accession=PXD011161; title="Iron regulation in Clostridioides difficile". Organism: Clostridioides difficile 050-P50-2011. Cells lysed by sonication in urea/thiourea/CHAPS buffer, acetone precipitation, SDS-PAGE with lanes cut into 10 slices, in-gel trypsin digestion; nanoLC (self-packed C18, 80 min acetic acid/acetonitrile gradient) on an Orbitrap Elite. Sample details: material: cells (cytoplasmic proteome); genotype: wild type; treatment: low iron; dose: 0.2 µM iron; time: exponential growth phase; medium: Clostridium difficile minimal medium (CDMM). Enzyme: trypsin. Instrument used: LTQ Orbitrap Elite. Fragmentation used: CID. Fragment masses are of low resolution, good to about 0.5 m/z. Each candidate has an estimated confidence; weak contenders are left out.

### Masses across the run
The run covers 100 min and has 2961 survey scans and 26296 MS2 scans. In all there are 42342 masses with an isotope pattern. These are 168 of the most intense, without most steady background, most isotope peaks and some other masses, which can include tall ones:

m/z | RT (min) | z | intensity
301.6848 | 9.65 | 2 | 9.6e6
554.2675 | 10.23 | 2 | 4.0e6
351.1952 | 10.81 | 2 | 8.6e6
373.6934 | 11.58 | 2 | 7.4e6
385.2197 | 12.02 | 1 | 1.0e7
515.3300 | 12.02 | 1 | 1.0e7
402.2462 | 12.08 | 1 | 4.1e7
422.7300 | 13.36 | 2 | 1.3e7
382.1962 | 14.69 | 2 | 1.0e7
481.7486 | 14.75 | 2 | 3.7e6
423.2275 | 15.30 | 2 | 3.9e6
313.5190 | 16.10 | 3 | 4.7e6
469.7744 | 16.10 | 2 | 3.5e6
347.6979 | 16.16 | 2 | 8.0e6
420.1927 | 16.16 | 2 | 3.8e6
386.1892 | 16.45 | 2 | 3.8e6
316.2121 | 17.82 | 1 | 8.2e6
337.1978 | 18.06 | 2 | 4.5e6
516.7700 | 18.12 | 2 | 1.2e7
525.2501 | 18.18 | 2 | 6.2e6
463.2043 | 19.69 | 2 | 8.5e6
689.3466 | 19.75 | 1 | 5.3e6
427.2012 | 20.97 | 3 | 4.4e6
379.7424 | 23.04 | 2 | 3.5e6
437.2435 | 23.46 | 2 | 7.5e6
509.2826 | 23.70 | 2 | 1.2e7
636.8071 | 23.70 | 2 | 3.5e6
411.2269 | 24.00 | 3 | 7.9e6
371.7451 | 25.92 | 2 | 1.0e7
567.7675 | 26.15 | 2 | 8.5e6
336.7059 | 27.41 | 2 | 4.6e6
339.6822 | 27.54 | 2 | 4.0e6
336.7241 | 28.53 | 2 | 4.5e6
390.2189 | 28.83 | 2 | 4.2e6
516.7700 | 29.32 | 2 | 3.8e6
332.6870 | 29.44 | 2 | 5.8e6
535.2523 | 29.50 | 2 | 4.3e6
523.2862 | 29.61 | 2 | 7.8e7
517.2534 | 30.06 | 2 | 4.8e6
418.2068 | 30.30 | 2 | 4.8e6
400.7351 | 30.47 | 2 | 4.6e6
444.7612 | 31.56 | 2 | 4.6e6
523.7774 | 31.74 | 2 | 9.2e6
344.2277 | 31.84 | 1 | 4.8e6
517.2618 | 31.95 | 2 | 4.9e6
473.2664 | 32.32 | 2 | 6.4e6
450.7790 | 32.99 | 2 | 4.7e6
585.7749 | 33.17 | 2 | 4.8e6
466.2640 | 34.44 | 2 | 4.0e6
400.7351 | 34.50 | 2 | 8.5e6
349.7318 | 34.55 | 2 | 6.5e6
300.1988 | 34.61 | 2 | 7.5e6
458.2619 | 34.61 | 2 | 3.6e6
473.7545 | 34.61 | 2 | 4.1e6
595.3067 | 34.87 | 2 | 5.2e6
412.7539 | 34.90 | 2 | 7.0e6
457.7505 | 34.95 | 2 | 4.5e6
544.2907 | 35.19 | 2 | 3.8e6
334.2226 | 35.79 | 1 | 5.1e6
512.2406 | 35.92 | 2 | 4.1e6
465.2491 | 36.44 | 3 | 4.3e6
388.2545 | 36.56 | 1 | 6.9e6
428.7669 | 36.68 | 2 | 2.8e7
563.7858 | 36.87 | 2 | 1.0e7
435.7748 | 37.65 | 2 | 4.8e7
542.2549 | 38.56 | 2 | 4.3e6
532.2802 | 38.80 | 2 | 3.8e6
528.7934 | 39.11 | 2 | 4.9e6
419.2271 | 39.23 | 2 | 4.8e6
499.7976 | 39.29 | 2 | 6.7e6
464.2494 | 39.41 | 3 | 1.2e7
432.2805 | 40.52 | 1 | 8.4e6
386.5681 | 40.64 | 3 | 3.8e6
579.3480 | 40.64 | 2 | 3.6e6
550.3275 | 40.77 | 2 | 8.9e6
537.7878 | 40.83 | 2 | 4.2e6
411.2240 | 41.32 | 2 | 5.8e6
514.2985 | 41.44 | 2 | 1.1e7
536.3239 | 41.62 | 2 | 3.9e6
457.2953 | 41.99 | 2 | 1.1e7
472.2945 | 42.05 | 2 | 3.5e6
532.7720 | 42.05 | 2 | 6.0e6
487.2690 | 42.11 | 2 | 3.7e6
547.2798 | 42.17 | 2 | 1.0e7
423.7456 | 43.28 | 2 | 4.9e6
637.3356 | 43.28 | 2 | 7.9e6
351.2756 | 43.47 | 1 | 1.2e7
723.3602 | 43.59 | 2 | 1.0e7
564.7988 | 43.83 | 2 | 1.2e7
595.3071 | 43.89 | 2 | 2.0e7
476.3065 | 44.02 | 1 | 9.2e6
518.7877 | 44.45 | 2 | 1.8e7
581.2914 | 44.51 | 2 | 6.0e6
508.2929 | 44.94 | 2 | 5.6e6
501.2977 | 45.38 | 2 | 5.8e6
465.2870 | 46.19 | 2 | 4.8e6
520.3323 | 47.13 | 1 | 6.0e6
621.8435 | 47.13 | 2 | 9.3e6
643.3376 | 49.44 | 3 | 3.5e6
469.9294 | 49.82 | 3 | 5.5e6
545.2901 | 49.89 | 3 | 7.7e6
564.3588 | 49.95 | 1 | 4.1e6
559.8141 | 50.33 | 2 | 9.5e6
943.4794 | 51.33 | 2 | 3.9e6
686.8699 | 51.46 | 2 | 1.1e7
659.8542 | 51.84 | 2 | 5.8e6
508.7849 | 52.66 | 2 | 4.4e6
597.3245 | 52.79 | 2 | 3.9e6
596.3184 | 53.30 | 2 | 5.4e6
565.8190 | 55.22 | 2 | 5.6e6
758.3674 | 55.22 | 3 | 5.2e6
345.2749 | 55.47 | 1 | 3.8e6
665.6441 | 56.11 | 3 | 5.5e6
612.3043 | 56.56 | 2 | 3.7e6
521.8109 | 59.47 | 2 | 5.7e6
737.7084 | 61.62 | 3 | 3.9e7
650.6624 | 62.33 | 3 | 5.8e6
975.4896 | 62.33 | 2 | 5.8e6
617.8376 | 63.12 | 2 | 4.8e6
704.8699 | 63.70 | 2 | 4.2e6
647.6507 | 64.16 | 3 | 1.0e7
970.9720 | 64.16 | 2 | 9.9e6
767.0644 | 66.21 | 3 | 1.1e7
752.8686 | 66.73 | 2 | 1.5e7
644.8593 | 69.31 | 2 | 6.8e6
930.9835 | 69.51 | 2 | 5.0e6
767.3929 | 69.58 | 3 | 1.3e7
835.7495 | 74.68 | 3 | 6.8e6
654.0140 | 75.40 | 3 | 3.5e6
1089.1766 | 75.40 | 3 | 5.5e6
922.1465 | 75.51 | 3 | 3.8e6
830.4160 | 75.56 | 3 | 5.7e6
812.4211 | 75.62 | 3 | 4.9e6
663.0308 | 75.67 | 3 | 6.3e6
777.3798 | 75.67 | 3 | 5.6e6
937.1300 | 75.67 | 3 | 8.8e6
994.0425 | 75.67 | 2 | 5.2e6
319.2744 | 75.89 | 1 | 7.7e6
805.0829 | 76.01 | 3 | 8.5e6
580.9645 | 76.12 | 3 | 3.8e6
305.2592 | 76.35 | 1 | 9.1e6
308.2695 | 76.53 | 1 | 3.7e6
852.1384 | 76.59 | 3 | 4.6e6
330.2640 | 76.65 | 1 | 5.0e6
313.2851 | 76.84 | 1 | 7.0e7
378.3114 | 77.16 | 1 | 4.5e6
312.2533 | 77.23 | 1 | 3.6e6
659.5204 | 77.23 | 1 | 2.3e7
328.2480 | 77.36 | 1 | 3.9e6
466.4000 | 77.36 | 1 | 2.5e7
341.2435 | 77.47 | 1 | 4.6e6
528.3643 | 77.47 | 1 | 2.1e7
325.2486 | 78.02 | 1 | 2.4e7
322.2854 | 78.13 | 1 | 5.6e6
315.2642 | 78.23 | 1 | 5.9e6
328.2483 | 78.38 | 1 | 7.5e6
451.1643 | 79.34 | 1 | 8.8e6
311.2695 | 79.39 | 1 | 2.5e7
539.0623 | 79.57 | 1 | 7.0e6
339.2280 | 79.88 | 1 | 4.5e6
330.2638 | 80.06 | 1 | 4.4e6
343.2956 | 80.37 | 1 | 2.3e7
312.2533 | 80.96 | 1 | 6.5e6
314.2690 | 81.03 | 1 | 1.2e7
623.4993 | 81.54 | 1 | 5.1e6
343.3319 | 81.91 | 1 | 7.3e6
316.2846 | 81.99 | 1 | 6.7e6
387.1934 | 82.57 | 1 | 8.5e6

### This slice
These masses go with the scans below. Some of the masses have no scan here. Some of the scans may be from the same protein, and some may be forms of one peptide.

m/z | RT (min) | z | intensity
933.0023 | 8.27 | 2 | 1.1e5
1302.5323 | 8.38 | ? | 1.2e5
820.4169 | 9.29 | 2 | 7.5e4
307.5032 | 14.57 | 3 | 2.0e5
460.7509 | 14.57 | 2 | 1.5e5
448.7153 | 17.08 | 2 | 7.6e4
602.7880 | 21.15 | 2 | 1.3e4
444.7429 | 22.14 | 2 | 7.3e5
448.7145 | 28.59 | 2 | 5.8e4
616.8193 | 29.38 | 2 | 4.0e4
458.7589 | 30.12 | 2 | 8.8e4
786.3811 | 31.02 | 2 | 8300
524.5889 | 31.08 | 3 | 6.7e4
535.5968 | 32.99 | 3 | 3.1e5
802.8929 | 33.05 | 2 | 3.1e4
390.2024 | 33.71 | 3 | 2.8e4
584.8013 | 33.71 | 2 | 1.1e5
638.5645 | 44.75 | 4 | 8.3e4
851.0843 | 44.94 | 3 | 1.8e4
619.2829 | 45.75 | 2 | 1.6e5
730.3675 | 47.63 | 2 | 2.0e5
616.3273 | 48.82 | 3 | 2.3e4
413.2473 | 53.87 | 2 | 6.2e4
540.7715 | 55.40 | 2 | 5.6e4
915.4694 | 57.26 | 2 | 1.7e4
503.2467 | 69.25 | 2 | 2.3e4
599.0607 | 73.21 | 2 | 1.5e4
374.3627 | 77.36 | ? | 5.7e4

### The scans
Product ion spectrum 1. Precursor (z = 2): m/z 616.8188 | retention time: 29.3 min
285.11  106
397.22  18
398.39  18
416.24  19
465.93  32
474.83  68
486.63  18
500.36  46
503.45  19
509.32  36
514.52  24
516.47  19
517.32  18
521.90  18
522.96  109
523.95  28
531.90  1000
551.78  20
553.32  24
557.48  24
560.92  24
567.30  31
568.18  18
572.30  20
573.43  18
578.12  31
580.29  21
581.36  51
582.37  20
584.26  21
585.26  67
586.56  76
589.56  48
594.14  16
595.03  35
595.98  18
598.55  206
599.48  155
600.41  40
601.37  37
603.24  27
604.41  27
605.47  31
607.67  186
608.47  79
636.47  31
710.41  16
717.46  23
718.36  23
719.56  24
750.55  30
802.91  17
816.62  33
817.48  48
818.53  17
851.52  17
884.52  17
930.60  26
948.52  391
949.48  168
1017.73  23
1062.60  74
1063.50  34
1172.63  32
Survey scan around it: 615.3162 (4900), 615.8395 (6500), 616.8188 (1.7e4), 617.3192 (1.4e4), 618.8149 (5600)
Identified fragments:
ion	m/z
y6	636.47
y7	750.55
y9	948.52
y9 2+	474.83
y10	1062.60
y10 2+	531.90
y11 2+	581.36
b3	285.11
y9-H2O	930.60
b6-NH3	580.29
y10-H2O 2+ or y5	522.96
p-H2O 2+	607.67
y9 isotope	949.48
y10 isotope	1063.50
Likeliest peptide: AVNPTNIM(ox)GATK
Estimated confidence: near certain
Source protein: Polysaccharide biosynthesis protein (KRQ00_003064, A0A9P3TZ24)

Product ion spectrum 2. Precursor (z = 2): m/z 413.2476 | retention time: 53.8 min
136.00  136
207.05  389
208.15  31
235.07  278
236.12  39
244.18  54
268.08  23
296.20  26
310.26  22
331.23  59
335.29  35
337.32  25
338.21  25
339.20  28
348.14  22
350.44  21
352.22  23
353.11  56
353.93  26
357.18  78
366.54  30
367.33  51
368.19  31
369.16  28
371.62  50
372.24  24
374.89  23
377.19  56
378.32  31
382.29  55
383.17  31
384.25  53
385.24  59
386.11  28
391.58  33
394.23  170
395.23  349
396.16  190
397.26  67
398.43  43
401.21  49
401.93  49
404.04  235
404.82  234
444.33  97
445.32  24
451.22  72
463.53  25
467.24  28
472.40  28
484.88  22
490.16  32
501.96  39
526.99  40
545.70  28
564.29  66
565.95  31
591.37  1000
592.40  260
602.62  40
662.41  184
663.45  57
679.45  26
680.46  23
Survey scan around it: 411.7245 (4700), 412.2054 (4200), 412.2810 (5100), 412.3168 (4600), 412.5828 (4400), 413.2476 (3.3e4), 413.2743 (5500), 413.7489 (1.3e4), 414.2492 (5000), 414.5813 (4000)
Identified fragments:
ion	m/z
y3	331.23
y4	444.33
y5	591.37
y6	662.41
b2	235.07
b6	679.45
a2	207.05
p-H2O 2+	404.04
y4 isotope	445.32
y5 isotope	592.40
y6 isotope	663.45
Likeliest peptide: YAFIALK
Estimated confidence: near certain
Source protein: Sodium:amino acid symporter (NCTC13307_02178, A0A381IAC5)

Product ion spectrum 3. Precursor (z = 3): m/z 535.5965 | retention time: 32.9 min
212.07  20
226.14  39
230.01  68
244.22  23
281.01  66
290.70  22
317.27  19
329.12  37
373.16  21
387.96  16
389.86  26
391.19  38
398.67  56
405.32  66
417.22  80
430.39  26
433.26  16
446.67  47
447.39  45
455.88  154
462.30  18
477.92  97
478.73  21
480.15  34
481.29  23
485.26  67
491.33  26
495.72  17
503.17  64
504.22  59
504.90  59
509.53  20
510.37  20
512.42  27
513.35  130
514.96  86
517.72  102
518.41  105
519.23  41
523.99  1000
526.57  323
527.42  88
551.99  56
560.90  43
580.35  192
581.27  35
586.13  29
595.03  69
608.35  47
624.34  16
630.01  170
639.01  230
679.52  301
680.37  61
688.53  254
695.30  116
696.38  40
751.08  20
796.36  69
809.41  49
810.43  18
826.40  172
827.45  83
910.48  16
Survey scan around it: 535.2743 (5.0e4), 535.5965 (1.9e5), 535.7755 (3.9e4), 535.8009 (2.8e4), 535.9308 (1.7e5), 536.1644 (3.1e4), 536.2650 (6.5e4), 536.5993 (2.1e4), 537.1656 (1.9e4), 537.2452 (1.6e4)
Identified fragments:
ion	m/z
y3	417.22
y4	580.35
y5	695.30
y6	796.36
y6 2+	398.67
y8 2+	512.42
y9 2+	560.90
y10 2+	639.01
y11 2+	688.53
b2	230.01
b3	329.12
b4	485.26
b7	809.41
b7 2+	405.32
b9 2+	513.35
y10-H2O 2+	630.01
y11-H2O 2+	679.52
b2-H2O	212.07
y7 2+ or b8 2+	455.88
y4 isotope	581.27
y5 isotope	696.38
b7 isotope	810.43
Likeliest peptide: DNVRPLNTDYNQR
Estimated confidence: near certain
Source protein: Penicillin-binding protein 1A (mrcA, A0AAX3GY17)

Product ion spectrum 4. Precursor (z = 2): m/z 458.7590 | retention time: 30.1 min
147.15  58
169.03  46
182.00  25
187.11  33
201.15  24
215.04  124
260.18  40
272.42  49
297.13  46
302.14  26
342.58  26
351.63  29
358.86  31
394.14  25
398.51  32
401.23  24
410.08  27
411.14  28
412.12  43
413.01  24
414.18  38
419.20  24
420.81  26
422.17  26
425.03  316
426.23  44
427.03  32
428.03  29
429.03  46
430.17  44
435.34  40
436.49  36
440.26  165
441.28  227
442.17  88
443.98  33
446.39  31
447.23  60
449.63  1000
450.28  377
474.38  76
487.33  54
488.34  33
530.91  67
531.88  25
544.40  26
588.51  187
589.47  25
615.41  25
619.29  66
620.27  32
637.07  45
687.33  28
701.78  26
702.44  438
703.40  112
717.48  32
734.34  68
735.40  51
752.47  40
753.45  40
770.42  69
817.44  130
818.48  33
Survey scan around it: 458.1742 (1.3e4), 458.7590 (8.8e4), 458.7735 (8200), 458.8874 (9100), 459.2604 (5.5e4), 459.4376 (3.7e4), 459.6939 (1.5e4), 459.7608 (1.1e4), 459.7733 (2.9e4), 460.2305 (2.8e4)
Identified fragments:
ion	m/z
y1	147.15
y2	260.18
y4	487.33
y5	615.41
y6	702.44
y7	817.44
b2	215.04
b3	302.14
b7	770.42
b4-H2O	412.12
b7-H2O	752.47
a2	187.11
p-H2O 2+	449.63
y6 isotope	703.40
y7 isotope	818.48
Likeliest peptide: VDSQNLIK
Estimated confidence: near certain
Source protein: Penicillin-binding protein 1A (mrcA, A0AAX3GY17)

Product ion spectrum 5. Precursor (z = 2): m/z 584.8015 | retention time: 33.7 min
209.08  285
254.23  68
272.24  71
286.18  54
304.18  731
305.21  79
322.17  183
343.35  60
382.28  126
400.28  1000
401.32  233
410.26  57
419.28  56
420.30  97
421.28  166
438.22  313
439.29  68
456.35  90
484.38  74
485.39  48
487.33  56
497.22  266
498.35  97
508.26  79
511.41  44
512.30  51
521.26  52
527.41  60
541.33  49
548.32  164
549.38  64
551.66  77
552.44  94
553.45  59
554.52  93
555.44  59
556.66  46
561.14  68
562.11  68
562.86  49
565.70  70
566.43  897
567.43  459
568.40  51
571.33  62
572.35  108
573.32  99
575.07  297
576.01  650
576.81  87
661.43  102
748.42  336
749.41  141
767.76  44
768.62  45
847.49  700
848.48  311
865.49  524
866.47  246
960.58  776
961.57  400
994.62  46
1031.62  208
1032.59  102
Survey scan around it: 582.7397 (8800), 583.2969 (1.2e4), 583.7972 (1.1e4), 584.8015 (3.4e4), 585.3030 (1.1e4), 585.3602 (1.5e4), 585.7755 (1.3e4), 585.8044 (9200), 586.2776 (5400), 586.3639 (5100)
Identified fragments:
ion	m/z
y2	304.18
y3	419.28
y4	548.32
y5	661.43
y6	748.42
y7	847.49
y8	960.58
y9	1031.62
b2	209.08
b3	322.17
b4	421.28
b5	508.26
b8	865.49
b9	994.62
y2-H2O	286.18
p-H2O 2+	576.01
y4 isotope	549.38
y6 isotope	749.41
y7 isotope	848.48
b8 isotope	866.47
y8 isotope	961.57
y9 isotope	1032.59
Likeliest peptide: HAIVSIEDER
Estimated confidence: near certain
Source protein: Penicillin-binding protein 1A (mrcA, A0AAX3GY17)

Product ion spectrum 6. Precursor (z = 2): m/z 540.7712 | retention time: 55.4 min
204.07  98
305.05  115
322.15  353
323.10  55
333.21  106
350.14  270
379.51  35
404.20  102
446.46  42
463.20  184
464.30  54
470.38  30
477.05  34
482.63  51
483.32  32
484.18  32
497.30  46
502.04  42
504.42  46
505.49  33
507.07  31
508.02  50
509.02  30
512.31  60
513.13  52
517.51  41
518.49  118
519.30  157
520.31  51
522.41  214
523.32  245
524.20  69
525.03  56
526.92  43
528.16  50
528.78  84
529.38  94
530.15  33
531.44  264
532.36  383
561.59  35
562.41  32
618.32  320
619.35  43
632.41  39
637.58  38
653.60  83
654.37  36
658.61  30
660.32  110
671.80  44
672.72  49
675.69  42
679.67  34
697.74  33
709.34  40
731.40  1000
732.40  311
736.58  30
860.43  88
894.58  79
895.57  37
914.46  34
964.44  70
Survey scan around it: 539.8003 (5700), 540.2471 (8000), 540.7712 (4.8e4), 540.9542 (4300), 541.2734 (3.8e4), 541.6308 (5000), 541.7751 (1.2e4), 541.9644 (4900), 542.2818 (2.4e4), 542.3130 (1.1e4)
Identified fragments:
ion	m/z
y2	204.07
y3	333.21
y4	404.20
y5	519.30
y6	618.32
y7	731.40
y8	894.58
b2	350.14
b3	463.20
a2	322.15
b3 isotope	464.30
y5 isotope	520.31
y6 isotope	619.35
y7 isotope	732.40
y8 isotope	895.57
Likeliest peptide: WYLVDAEGK
Estimated confidence: near certain
Source protein: Large ribosomal subunit protein uL13 (rplM, Q18CJ1)

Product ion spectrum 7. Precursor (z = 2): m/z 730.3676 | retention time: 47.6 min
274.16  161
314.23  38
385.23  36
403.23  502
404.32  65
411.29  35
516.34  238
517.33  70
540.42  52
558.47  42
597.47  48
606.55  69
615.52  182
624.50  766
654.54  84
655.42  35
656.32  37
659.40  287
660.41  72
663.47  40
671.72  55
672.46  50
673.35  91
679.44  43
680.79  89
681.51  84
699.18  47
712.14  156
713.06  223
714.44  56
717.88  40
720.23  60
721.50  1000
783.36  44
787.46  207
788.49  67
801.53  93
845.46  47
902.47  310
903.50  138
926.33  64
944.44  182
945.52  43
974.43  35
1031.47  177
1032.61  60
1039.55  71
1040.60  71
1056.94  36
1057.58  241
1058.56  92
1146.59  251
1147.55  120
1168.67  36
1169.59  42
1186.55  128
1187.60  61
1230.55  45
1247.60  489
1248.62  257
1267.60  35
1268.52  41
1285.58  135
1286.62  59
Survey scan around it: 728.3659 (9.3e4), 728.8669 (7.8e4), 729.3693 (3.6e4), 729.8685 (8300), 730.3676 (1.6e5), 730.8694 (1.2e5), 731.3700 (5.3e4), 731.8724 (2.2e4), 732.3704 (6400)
Identified fragments:
ion	m/z
y7	902.47
y10 2+	615.52
y11 2+	680.79
b6	714.44
b11	1285.58
b5-H2O	540.42
b8-NH3	926.33
b9-NH3	1039.55
b11-H2O	1267.60
b11-NH3	1268.52
p-H2O 2+	721.50
y7 isotope	903.50
b11 isotope	1286.62
Likeliest peptide: VMDIVRNDLDNR
Estimated confidence: toss-up
Close rivals: EITDVLEEEINR [long shot]
Another sequence also explains some of the peaks.
Source protein: Replication-associated protein ORF2/G2P domain-containing protein (BN1095_920021, A0A069A8S8), if the peptide is right

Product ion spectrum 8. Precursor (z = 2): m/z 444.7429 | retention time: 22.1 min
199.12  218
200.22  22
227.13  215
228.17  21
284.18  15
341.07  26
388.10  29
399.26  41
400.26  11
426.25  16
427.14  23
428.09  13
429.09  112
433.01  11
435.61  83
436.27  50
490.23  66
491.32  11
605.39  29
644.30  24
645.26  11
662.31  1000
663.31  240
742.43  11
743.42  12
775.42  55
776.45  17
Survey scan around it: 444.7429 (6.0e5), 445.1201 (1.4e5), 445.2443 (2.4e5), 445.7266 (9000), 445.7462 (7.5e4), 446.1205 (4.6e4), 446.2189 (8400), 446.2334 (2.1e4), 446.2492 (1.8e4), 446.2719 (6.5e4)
Identified fragments:
ion	m/z
y5	490.23
y6	605.39
y7	662.31
y8	775.42
y8 2+	388.10
b2	227.13
b3	284.18
b4	399.26
y7-H2O	644.30
a2	199.12
p-H2O 2+	435.61
b4 isotope	400.26
y5 isotope	491.32
y7 isotope	663.31
y8 isotope	776.45
Likeliest peptide: LLGDGTANK
Estimated confidence: near certain
Source protein: Sodium:amino acid symporter (NCTC13307_02178, A0A381IAC5)

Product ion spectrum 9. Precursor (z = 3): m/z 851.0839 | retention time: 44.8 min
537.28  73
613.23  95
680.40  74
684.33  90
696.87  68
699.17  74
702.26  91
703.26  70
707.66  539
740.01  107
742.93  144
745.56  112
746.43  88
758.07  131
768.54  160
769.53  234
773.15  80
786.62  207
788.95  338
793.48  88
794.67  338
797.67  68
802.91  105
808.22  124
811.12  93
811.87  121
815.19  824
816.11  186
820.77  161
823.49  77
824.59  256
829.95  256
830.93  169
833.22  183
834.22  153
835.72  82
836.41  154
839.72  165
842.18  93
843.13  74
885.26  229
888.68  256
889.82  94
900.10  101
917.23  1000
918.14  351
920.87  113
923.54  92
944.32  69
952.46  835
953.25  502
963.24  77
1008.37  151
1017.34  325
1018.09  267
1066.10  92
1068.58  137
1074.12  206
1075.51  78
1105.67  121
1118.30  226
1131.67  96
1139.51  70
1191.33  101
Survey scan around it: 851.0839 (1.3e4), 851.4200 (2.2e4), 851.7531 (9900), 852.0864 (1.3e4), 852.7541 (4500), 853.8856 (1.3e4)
Identified fragments:
ion	m/z
y6	680.40
y11	1131.67
y14 2+	707.66
y15 2+	742.93
y16 2+	786.62
y17 2+	815.19
y19 2+	917.23
y20 2+	952.46
y21 2+	1017.34
y22 2+	1074.12
y24 2+	1191.33
y24 3+	794.67
b9	923.54
b10-NH3	963.24
b18-H2O 2+	823.49
y18 2+ or y8	888.68
Likeliest peptide: GLFSNEAGM(ox)GSAPNAAATAHVTHPVK
Estimated confidence: very likely
Source protein: Sodium:amino acid symporter (NCTC13307_02178, A0A381IAC5)

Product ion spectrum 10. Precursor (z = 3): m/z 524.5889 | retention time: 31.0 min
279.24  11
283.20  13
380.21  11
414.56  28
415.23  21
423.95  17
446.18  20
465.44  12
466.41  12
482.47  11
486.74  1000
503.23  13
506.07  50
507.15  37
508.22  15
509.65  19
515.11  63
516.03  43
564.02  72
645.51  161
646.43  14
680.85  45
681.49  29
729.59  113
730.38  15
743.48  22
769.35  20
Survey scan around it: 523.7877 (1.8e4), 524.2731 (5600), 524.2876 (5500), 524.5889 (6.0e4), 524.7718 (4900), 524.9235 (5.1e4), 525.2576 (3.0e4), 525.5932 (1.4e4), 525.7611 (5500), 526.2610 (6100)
Identified fragments:
ion	m/z
y9 2+	564.02
y10 2+	645.51
y11 2+	680.85
y12 2+	729.59
y12 3+	486.74
b5	446.18
Likeliest peptide: GGPAYYM(ox)EQGLNKK
Estimated confidence: very likely
Source protein: Sodium:amino acid symporter (NCTC13307_02178, A0A381IAC5)

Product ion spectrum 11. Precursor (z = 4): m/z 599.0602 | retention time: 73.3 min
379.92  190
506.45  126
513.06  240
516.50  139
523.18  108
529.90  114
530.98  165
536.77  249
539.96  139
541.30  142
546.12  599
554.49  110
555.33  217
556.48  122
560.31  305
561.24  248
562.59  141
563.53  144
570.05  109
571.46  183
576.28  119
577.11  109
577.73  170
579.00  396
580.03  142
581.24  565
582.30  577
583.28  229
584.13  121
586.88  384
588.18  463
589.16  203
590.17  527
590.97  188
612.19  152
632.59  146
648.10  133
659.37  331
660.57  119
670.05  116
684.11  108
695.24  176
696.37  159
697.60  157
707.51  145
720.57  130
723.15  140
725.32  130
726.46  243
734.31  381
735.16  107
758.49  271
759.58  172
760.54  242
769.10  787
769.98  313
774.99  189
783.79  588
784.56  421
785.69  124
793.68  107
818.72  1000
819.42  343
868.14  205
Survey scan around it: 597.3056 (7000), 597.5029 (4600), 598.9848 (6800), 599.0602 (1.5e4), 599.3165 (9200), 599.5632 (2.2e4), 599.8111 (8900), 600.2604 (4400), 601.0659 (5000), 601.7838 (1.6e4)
Identified fragments:
ion	m/z
y5	560.31
y6	659.37
y7	758.49
b14 2+	769.10
b15 2+	818.72
b15 3+	546.12
b16 2+	868.14
y7 isotope	759.58
Likeliest peptide: HKPTFTPHVDGGDFVVVVNAEK
Estimated confidence: toss-up
Source protein: Large ribosomal subunit protein uL13 (rplM, Q18CJ1), if the peptide is right

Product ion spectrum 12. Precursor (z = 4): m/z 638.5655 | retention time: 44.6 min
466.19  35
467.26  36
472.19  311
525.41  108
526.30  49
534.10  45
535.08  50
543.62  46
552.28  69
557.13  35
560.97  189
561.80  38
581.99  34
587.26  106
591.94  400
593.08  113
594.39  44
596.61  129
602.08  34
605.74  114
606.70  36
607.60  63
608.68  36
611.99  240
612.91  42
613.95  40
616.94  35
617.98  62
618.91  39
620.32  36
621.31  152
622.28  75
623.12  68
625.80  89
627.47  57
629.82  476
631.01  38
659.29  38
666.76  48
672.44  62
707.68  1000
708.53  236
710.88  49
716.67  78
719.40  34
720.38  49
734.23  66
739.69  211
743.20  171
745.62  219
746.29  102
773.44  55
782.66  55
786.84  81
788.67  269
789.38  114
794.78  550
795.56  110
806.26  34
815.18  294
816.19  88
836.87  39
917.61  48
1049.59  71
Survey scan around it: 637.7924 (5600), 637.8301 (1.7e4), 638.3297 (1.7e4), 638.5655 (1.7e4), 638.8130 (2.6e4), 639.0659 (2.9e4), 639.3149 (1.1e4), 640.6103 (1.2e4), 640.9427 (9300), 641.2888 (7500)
Same neutral mass as scan 9, at another charge and at about the same time. Recurring here: scan 9's y14 2+, y15 2+, y16 2+, y17 2+ and y24 3+.
Identified fragments:
ion	m/z
y14 2+	707.68
y14 3+	472.19
y15 2+	743.20
y16 2+	786.84
y17 2+	815.18
y19 3+	611.99
y23 3+	745.62
y24 3+	794.78
b7	719.40
b16 2+	746.29
Likeliest peptide: GLFSNEAGM(ox)GSAPNAAATAHVTHPVK
Estimated confidence: very likely
Source protein: Sodium:amino acid symporter (NCTC13307_02178, A0A381IAC5)

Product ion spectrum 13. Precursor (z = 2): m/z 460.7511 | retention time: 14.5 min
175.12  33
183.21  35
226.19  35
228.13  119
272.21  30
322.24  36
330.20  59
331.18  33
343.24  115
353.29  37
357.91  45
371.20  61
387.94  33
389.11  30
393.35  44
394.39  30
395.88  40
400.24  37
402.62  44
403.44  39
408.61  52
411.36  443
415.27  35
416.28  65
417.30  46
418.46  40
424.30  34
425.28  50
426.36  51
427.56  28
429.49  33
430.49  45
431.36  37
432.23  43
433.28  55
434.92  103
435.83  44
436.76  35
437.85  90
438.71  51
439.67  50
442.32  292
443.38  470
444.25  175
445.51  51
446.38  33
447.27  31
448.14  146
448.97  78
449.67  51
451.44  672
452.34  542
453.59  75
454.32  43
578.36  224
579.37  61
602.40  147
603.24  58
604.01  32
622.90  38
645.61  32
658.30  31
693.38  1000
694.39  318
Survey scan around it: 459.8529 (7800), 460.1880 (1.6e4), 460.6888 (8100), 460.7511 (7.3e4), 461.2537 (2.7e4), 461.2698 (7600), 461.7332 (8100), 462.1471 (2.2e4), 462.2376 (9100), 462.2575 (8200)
Identified fragments:
ion	m/z
y1	175.12
y2	322.24
y3	393.35
y5	578.36
y6	693.38
y7 2+	411.36
b2	228.13
b3	343.24
b4	400.24
p-H2O 2+	451.44
y5 isotope	579.37
y6 isotope	694.39
Likeliest peptide: VKDGQAFR
Estimated confidence: near certain
Source protein: Sodium:amino acid symporter (NCTC13307_02178, A0A381IAC5)

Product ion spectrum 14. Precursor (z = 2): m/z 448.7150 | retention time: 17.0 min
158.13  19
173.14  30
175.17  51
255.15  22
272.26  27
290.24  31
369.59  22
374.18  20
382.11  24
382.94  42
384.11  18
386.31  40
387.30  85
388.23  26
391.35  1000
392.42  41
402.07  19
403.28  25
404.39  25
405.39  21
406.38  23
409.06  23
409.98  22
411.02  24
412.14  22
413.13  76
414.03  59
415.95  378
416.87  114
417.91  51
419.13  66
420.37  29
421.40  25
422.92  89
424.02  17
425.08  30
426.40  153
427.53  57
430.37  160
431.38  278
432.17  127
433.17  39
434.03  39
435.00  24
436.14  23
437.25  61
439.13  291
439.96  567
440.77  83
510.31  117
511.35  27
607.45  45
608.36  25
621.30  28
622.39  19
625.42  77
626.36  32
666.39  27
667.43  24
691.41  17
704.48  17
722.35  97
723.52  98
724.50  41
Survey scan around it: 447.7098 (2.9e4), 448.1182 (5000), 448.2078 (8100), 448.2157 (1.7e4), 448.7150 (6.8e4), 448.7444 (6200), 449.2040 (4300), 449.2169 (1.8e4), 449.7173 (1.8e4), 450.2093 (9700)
Identified fragments:
ion	m/z
y1	175.17
y4	510.31
y5	625.42
y6 2+	391.35
b2	272.26
b3	387.30
b5	621.30
b6	722.35
b2-NH3	255.15
p-H2O 2+	439.96
b3 isotope	388.23
y4 isotope	511.35
y5 isotope	626.36
Likeliest peptide: DRDSFTR
Estimated confidence: near certain
Source protein: Penicillin-binding protein 1A (mrcA, A0AAX3GY17)

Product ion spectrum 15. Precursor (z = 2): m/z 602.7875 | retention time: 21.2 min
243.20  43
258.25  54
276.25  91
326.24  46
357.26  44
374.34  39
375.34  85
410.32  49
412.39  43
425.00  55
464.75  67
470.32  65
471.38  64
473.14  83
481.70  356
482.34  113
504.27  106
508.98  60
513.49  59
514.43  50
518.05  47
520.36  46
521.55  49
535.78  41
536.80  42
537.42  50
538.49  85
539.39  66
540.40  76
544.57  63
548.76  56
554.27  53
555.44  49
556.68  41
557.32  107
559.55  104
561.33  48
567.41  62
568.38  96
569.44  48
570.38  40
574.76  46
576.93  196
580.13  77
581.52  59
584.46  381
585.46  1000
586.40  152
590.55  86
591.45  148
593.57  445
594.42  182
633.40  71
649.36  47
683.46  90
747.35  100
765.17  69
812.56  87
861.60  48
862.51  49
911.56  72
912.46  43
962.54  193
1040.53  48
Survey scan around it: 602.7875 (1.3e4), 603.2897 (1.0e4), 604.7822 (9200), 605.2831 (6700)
Identified fragments:
ion	m/z
y2	276.25
y3	375.34
y4	504.27
y5	633.40
y6	747.35
y6 2+	374.34
y7	861.60
y8	962.54
y8 2+	481.70
y9 2+	538.49
b2	243.20
y2-H2O	258.25
y3-H2O	357.26
b3-H2O	326.24
b5-H2O	554.27
b6-H2O	683.46
b7-H2O	812.56
b8-H2O	911.56
b9-H2O	1040.53
p-H2O 2+	593.57
Likeliest peptide: EITNNEEVEK
Estimated confidence: near certain
Source protein: Polysaccharide biosynthesis protein (KRQ00_003064, A0A9P3TZ24)

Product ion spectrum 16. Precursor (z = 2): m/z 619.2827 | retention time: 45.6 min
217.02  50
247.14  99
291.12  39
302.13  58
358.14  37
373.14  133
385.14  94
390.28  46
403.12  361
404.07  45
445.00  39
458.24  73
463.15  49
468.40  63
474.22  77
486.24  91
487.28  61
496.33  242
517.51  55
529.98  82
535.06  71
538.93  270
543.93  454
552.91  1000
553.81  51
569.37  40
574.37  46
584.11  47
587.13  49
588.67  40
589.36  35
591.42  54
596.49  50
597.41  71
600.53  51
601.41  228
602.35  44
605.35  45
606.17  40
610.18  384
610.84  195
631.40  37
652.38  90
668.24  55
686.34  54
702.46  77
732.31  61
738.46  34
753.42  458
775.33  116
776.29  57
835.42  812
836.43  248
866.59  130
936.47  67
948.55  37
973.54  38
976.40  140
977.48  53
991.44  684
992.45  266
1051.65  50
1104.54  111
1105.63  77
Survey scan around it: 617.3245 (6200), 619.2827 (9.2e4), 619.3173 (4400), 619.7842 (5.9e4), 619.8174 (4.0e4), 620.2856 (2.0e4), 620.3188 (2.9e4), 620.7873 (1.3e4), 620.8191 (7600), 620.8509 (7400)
Identified fragments:
ion	m/z
y2	247.14
y4	463.15
y5	591.42
y6	738.46
y7	835.42
y8	936.47
y9	1051.65
b3	302.13
b4	403.12
b7	775.33
b9	991.44
b9 2+	496.33
b10	1104.54
b10 2+	552.91
y3-H2O	358.14
y5-NH3	574.37
b4-H2O	385.14
b10-H2O 2+	543.93
p-H2O 2+	610.18
b4 isotope	404.07
b7 isotope	776.29
y7 isotope	836.43
b9 isotope	992.45
b10 isotope	1105.63
Likeliest peptide: ADDTPFKSEID
Estimated confidence: near certain
Source protein: Penicillin-binding protein 1A (mrcA, A0AAX3GY17)

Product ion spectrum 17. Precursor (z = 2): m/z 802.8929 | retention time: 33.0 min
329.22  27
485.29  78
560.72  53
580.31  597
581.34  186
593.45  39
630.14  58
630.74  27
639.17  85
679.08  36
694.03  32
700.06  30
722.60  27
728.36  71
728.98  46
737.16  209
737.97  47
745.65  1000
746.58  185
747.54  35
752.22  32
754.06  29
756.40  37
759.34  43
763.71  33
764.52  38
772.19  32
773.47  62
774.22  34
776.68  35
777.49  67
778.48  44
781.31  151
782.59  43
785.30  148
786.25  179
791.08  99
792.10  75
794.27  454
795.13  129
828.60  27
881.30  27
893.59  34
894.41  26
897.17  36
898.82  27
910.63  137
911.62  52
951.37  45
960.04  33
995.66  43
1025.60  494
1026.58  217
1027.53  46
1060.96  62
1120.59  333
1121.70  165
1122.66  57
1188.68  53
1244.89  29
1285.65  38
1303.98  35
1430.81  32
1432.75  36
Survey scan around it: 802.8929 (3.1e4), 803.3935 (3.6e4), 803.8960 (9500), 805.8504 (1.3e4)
Same neutral mass as scan 3, at another charge and at about the same time. Shared peaks include scan 3's b3, b4, y4 and y10 2+.
Identified fragments:
ion	m/z
y4	580.31
y9	1120.59
y10 2+	639.17
y12 2+	745.65
b3	329.22
b4	485.29
b8	910.63
b9	1025.60
b10	1188.68
b12	1430.81
b8-NH3	893.59
b11-NH3	1285.65
p-H2O 2+	794.27
y4 isotope	581.34
b8 isotope	911.62
b9 isotope	1026.58
y9 isotope	1121.70
Likeliest peptide: DNVRPLNTDYNQR
Estimated confidence: near certain
Source protein: Penicillin-binding protein 1A (mrcA, A0AAX3GY17)

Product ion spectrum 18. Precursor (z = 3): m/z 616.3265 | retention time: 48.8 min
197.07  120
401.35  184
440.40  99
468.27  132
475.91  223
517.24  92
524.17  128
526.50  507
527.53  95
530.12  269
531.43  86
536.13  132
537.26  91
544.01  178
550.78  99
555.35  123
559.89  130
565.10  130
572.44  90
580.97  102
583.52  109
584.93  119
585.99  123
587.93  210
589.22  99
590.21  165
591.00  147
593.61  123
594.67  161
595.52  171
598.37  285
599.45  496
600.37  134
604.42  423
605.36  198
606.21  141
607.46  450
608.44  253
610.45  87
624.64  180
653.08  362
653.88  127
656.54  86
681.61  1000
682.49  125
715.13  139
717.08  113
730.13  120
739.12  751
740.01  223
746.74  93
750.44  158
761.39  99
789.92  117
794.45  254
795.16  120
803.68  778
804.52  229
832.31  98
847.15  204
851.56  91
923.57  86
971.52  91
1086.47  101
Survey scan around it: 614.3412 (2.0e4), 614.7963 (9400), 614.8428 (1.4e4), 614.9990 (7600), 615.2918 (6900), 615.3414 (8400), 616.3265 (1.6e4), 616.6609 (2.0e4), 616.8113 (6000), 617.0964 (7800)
Identified fragments:
ion	m/z
y3	401.35
y6	750.44
y7	851.56
y8 2+	475.91
y9 2+	526.50
y11 2+	624.64
y12 2+	653.08
y13 2+	681.61
y14 2+	739.12
y15 2+	803.68
b4-H2O	468.27
b9-H2O 2+	440.40
p-H2O 3+	610.45
Likeliest peptide: QIEDGGPVTVTHPDIIR
Estimated confidence: near certain
Source protein: Polysaccharide biosynthesis protein (KRQ00_003064, A0A9P3TZ24)

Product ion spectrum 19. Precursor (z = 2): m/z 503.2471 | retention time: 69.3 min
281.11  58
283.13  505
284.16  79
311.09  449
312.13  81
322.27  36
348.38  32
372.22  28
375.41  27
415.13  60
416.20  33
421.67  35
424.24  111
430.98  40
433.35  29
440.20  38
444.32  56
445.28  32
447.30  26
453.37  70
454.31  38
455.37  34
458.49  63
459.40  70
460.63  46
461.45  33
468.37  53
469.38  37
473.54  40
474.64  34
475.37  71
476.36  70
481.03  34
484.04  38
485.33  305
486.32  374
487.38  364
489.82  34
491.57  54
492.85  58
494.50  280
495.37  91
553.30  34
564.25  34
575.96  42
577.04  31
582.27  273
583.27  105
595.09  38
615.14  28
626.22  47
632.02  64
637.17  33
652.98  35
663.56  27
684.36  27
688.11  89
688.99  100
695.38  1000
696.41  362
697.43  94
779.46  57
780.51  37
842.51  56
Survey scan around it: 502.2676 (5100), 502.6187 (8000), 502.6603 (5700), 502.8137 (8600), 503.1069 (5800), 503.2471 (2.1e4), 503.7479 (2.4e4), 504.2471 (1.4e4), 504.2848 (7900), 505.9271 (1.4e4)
Identified fragments:
ion	m/z
y2	322.27
y3	453.37
y4	582.27
y5	695.38
y6	842.51
b2	311.09
b3	424.24
b4	553.30
b5	684.36
y4-H2O	564.25
a2	283.13
p-H2O 2+	494.50
y4 isotope	583.27
y5 isotope	696.41
Likeliest peptide: YFIEMFR
Estimated confidence: near certain
Source protein: Sodium:amino acid symporter (NCTC13307_02178, A0A381IAC5)

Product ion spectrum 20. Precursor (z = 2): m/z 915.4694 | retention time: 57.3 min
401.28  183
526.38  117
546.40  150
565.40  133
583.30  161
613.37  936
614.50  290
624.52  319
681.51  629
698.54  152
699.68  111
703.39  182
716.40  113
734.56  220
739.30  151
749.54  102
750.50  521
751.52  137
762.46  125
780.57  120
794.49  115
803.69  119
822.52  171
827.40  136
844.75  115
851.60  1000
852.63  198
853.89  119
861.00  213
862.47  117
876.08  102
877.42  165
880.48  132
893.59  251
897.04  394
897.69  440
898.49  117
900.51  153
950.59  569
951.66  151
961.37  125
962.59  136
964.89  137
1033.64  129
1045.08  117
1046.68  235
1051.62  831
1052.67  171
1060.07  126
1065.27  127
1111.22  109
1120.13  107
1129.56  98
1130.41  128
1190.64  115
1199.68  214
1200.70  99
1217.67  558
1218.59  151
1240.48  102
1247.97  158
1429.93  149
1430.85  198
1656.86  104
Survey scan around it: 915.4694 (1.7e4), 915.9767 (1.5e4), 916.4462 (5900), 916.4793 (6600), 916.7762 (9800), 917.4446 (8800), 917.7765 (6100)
Against scan 18, the neutral mass is about 17.03 Da lighter. Shared peaks include scan 18's y3, y6, y7, y11 2+, y13 2+ and y15 2+.
Identified fragments:
ion	m/z
y3	401.28
y5	613.37
y6	750.50
y7	851.60
y8	950.59
y9	1051.62
y11 2+	624.52
y13 2+	681.51
y15 2+	803.69
b6	583.30
b9	880.48
b12	1217.67
y9-H2O	1033.64
b8-NH3	762.46
b9-H2O	862.47
b10-NH3	962.59
b12-H2O	1199.68
b5 or y9 2+	526.38
y5 isotope	614.50
y6 isotope	751.52
y7 isotope	852.63
y8 isotope	951.66
y9 isotope	1052.67
b12-H2O isotope	1200.70
b12 isotope	1218.59
Likeliest peptide: (pyro)-QIEDGGPVTVTHPDIIR
Estimated confidence: near certain
Source protein: Polysaccharide biosynthesis protein (KRQ00_003064, A0A9P3TZ24)

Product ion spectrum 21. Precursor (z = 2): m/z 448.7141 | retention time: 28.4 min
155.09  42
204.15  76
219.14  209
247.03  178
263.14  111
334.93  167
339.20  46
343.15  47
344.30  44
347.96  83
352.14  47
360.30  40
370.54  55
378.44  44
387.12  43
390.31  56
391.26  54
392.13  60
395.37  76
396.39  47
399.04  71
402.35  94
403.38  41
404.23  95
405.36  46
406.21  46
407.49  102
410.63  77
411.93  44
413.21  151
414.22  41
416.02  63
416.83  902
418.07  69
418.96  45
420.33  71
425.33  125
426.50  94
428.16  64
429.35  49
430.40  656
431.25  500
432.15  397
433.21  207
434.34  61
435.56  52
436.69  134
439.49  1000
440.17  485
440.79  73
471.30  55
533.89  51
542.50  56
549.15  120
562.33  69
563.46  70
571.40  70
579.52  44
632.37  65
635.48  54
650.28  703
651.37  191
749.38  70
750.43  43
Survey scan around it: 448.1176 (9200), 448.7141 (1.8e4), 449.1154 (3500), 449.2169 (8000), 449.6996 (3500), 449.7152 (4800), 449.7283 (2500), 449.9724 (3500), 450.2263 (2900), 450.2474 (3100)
Identified fragments:
ion	m/z
y2	204.15
y3	334.93
y5	549.15
y6	650.28
y7	749.38
b2	247.03
b3	347.96
a2	219.14
p-H2O 2+	439.49
y6 isotope	651.37
y7 isotope	750.43
Likeliest peptide: M(ox)VTDVMGK
Estimated confidence: near certain
Source protein: ATP synthase subunit a (atpB_2, A0AAX3H5W3)

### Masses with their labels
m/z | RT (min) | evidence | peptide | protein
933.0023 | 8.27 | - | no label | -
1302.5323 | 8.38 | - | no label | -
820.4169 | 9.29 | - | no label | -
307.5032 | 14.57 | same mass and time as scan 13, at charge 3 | VKDGQAFR | Sodium:amino acid symporter (A0A381IAC5)
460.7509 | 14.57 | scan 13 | VKDGQAFR | Sodium:amino acid symporter (A0A381IAC5)
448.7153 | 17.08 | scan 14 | DRDSFTR | mrcA
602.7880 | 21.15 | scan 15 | EITNNEEVEK | Polysaccharide biosynthesis protein (A0A9P3TZ24)
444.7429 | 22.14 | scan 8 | LLGDGTANK | Sodium:amino acid symporter (A0A381IAC5)
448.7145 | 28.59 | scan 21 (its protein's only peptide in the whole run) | M(ox)VTDVMGK | ATP synthase subunit a (A0AAX3H5W3) (rests on one peptide)
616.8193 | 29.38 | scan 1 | AVNPTNIM(ox)GATK | Polysaccharide biosynthesis protein (A0A9P3TZ24)
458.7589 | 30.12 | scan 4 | VDSQNLIK | mrcA
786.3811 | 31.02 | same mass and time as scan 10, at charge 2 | GGPAYYM(ox)EQGLNKK | Sodium:amino acid symporter (A0A381IAC5)
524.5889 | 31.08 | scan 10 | GGPAYYM(ox)EQGLNKK | Sodium:amino acid symporter (A0A381IAC5)
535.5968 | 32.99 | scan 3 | DNVRPLNTDYNQR | mrcA
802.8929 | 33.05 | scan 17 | DNVRPLNTDYNQR | mrcA
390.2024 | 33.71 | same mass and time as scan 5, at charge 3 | HAIVSIEDER | mrcA
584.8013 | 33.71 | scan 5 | HAIVSIEDER | mrcA
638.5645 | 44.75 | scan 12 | GLFSNEAGM(ox)GSAPNAAATAHVTHPVK | Sodium:amino acid symporter (A0A381IAC5)
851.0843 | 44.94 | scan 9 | GLFSNEAGM(ox)GSAPNAAATAHVTHPVK | Sodium:amino acid symporter (A0A381IAC5)
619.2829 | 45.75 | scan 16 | ADDTPFKSEID | mrcA
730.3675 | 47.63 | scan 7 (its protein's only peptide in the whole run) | VMDIVRNDLDNR (only a guess) | Replication-associated protein ORF2/G2P domain-containing protein (A0A069A8S8), if the peptide is right (rests on one peptide)
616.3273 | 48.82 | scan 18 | QIEDGGPVTVTHPDIIR | Polysaccharide biosynthesis protein (A0A9P3TZ24)
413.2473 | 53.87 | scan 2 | YAFIALK | Sodium:amino acid symporter (A0A381IAC5)
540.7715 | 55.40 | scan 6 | WYLVDAEGK | rplM
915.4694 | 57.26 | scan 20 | (pyro)-QIEDGGPVTVTHPDIIR | Polysaccharide biosynthesis protein (A0A9P3TZ24)
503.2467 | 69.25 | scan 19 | YFIEMFR | Sodium:amino acid symporter (A0A381IAC5)
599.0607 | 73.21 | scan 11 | HKPTFTPHVDGGDFVVVVNAEK (uncertain) | rplM, if the peptide is right
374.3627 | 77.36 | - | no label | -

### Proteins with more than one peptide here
- Scans 1, 15, 18 and 20: 3 peptides of Polysaccharide biosynthesis protein (KRQ00_003064, A0A9P3TZ24). These scans cover residues 424-435, 475-491 and 599-608 of its 637 residues.
- Scans 2, 8, 9, 10, 12, 13 and 19: 6 peptides of Sodium:amino acid symporter (NCTC13307_02178, A0A381IAC5). These scans cover residues 49-64, 132-153, 276-301 and 438-444 of its 483 residues.
- Scans 3, 4, 5, 14, 16 and 17: 5 peptides of Penicillin-binding protein 1A (mrcA, A0AAX3GY17). These scans cover residues 53-60, 62-81, 167-176 and 328-338 of its 338 residues.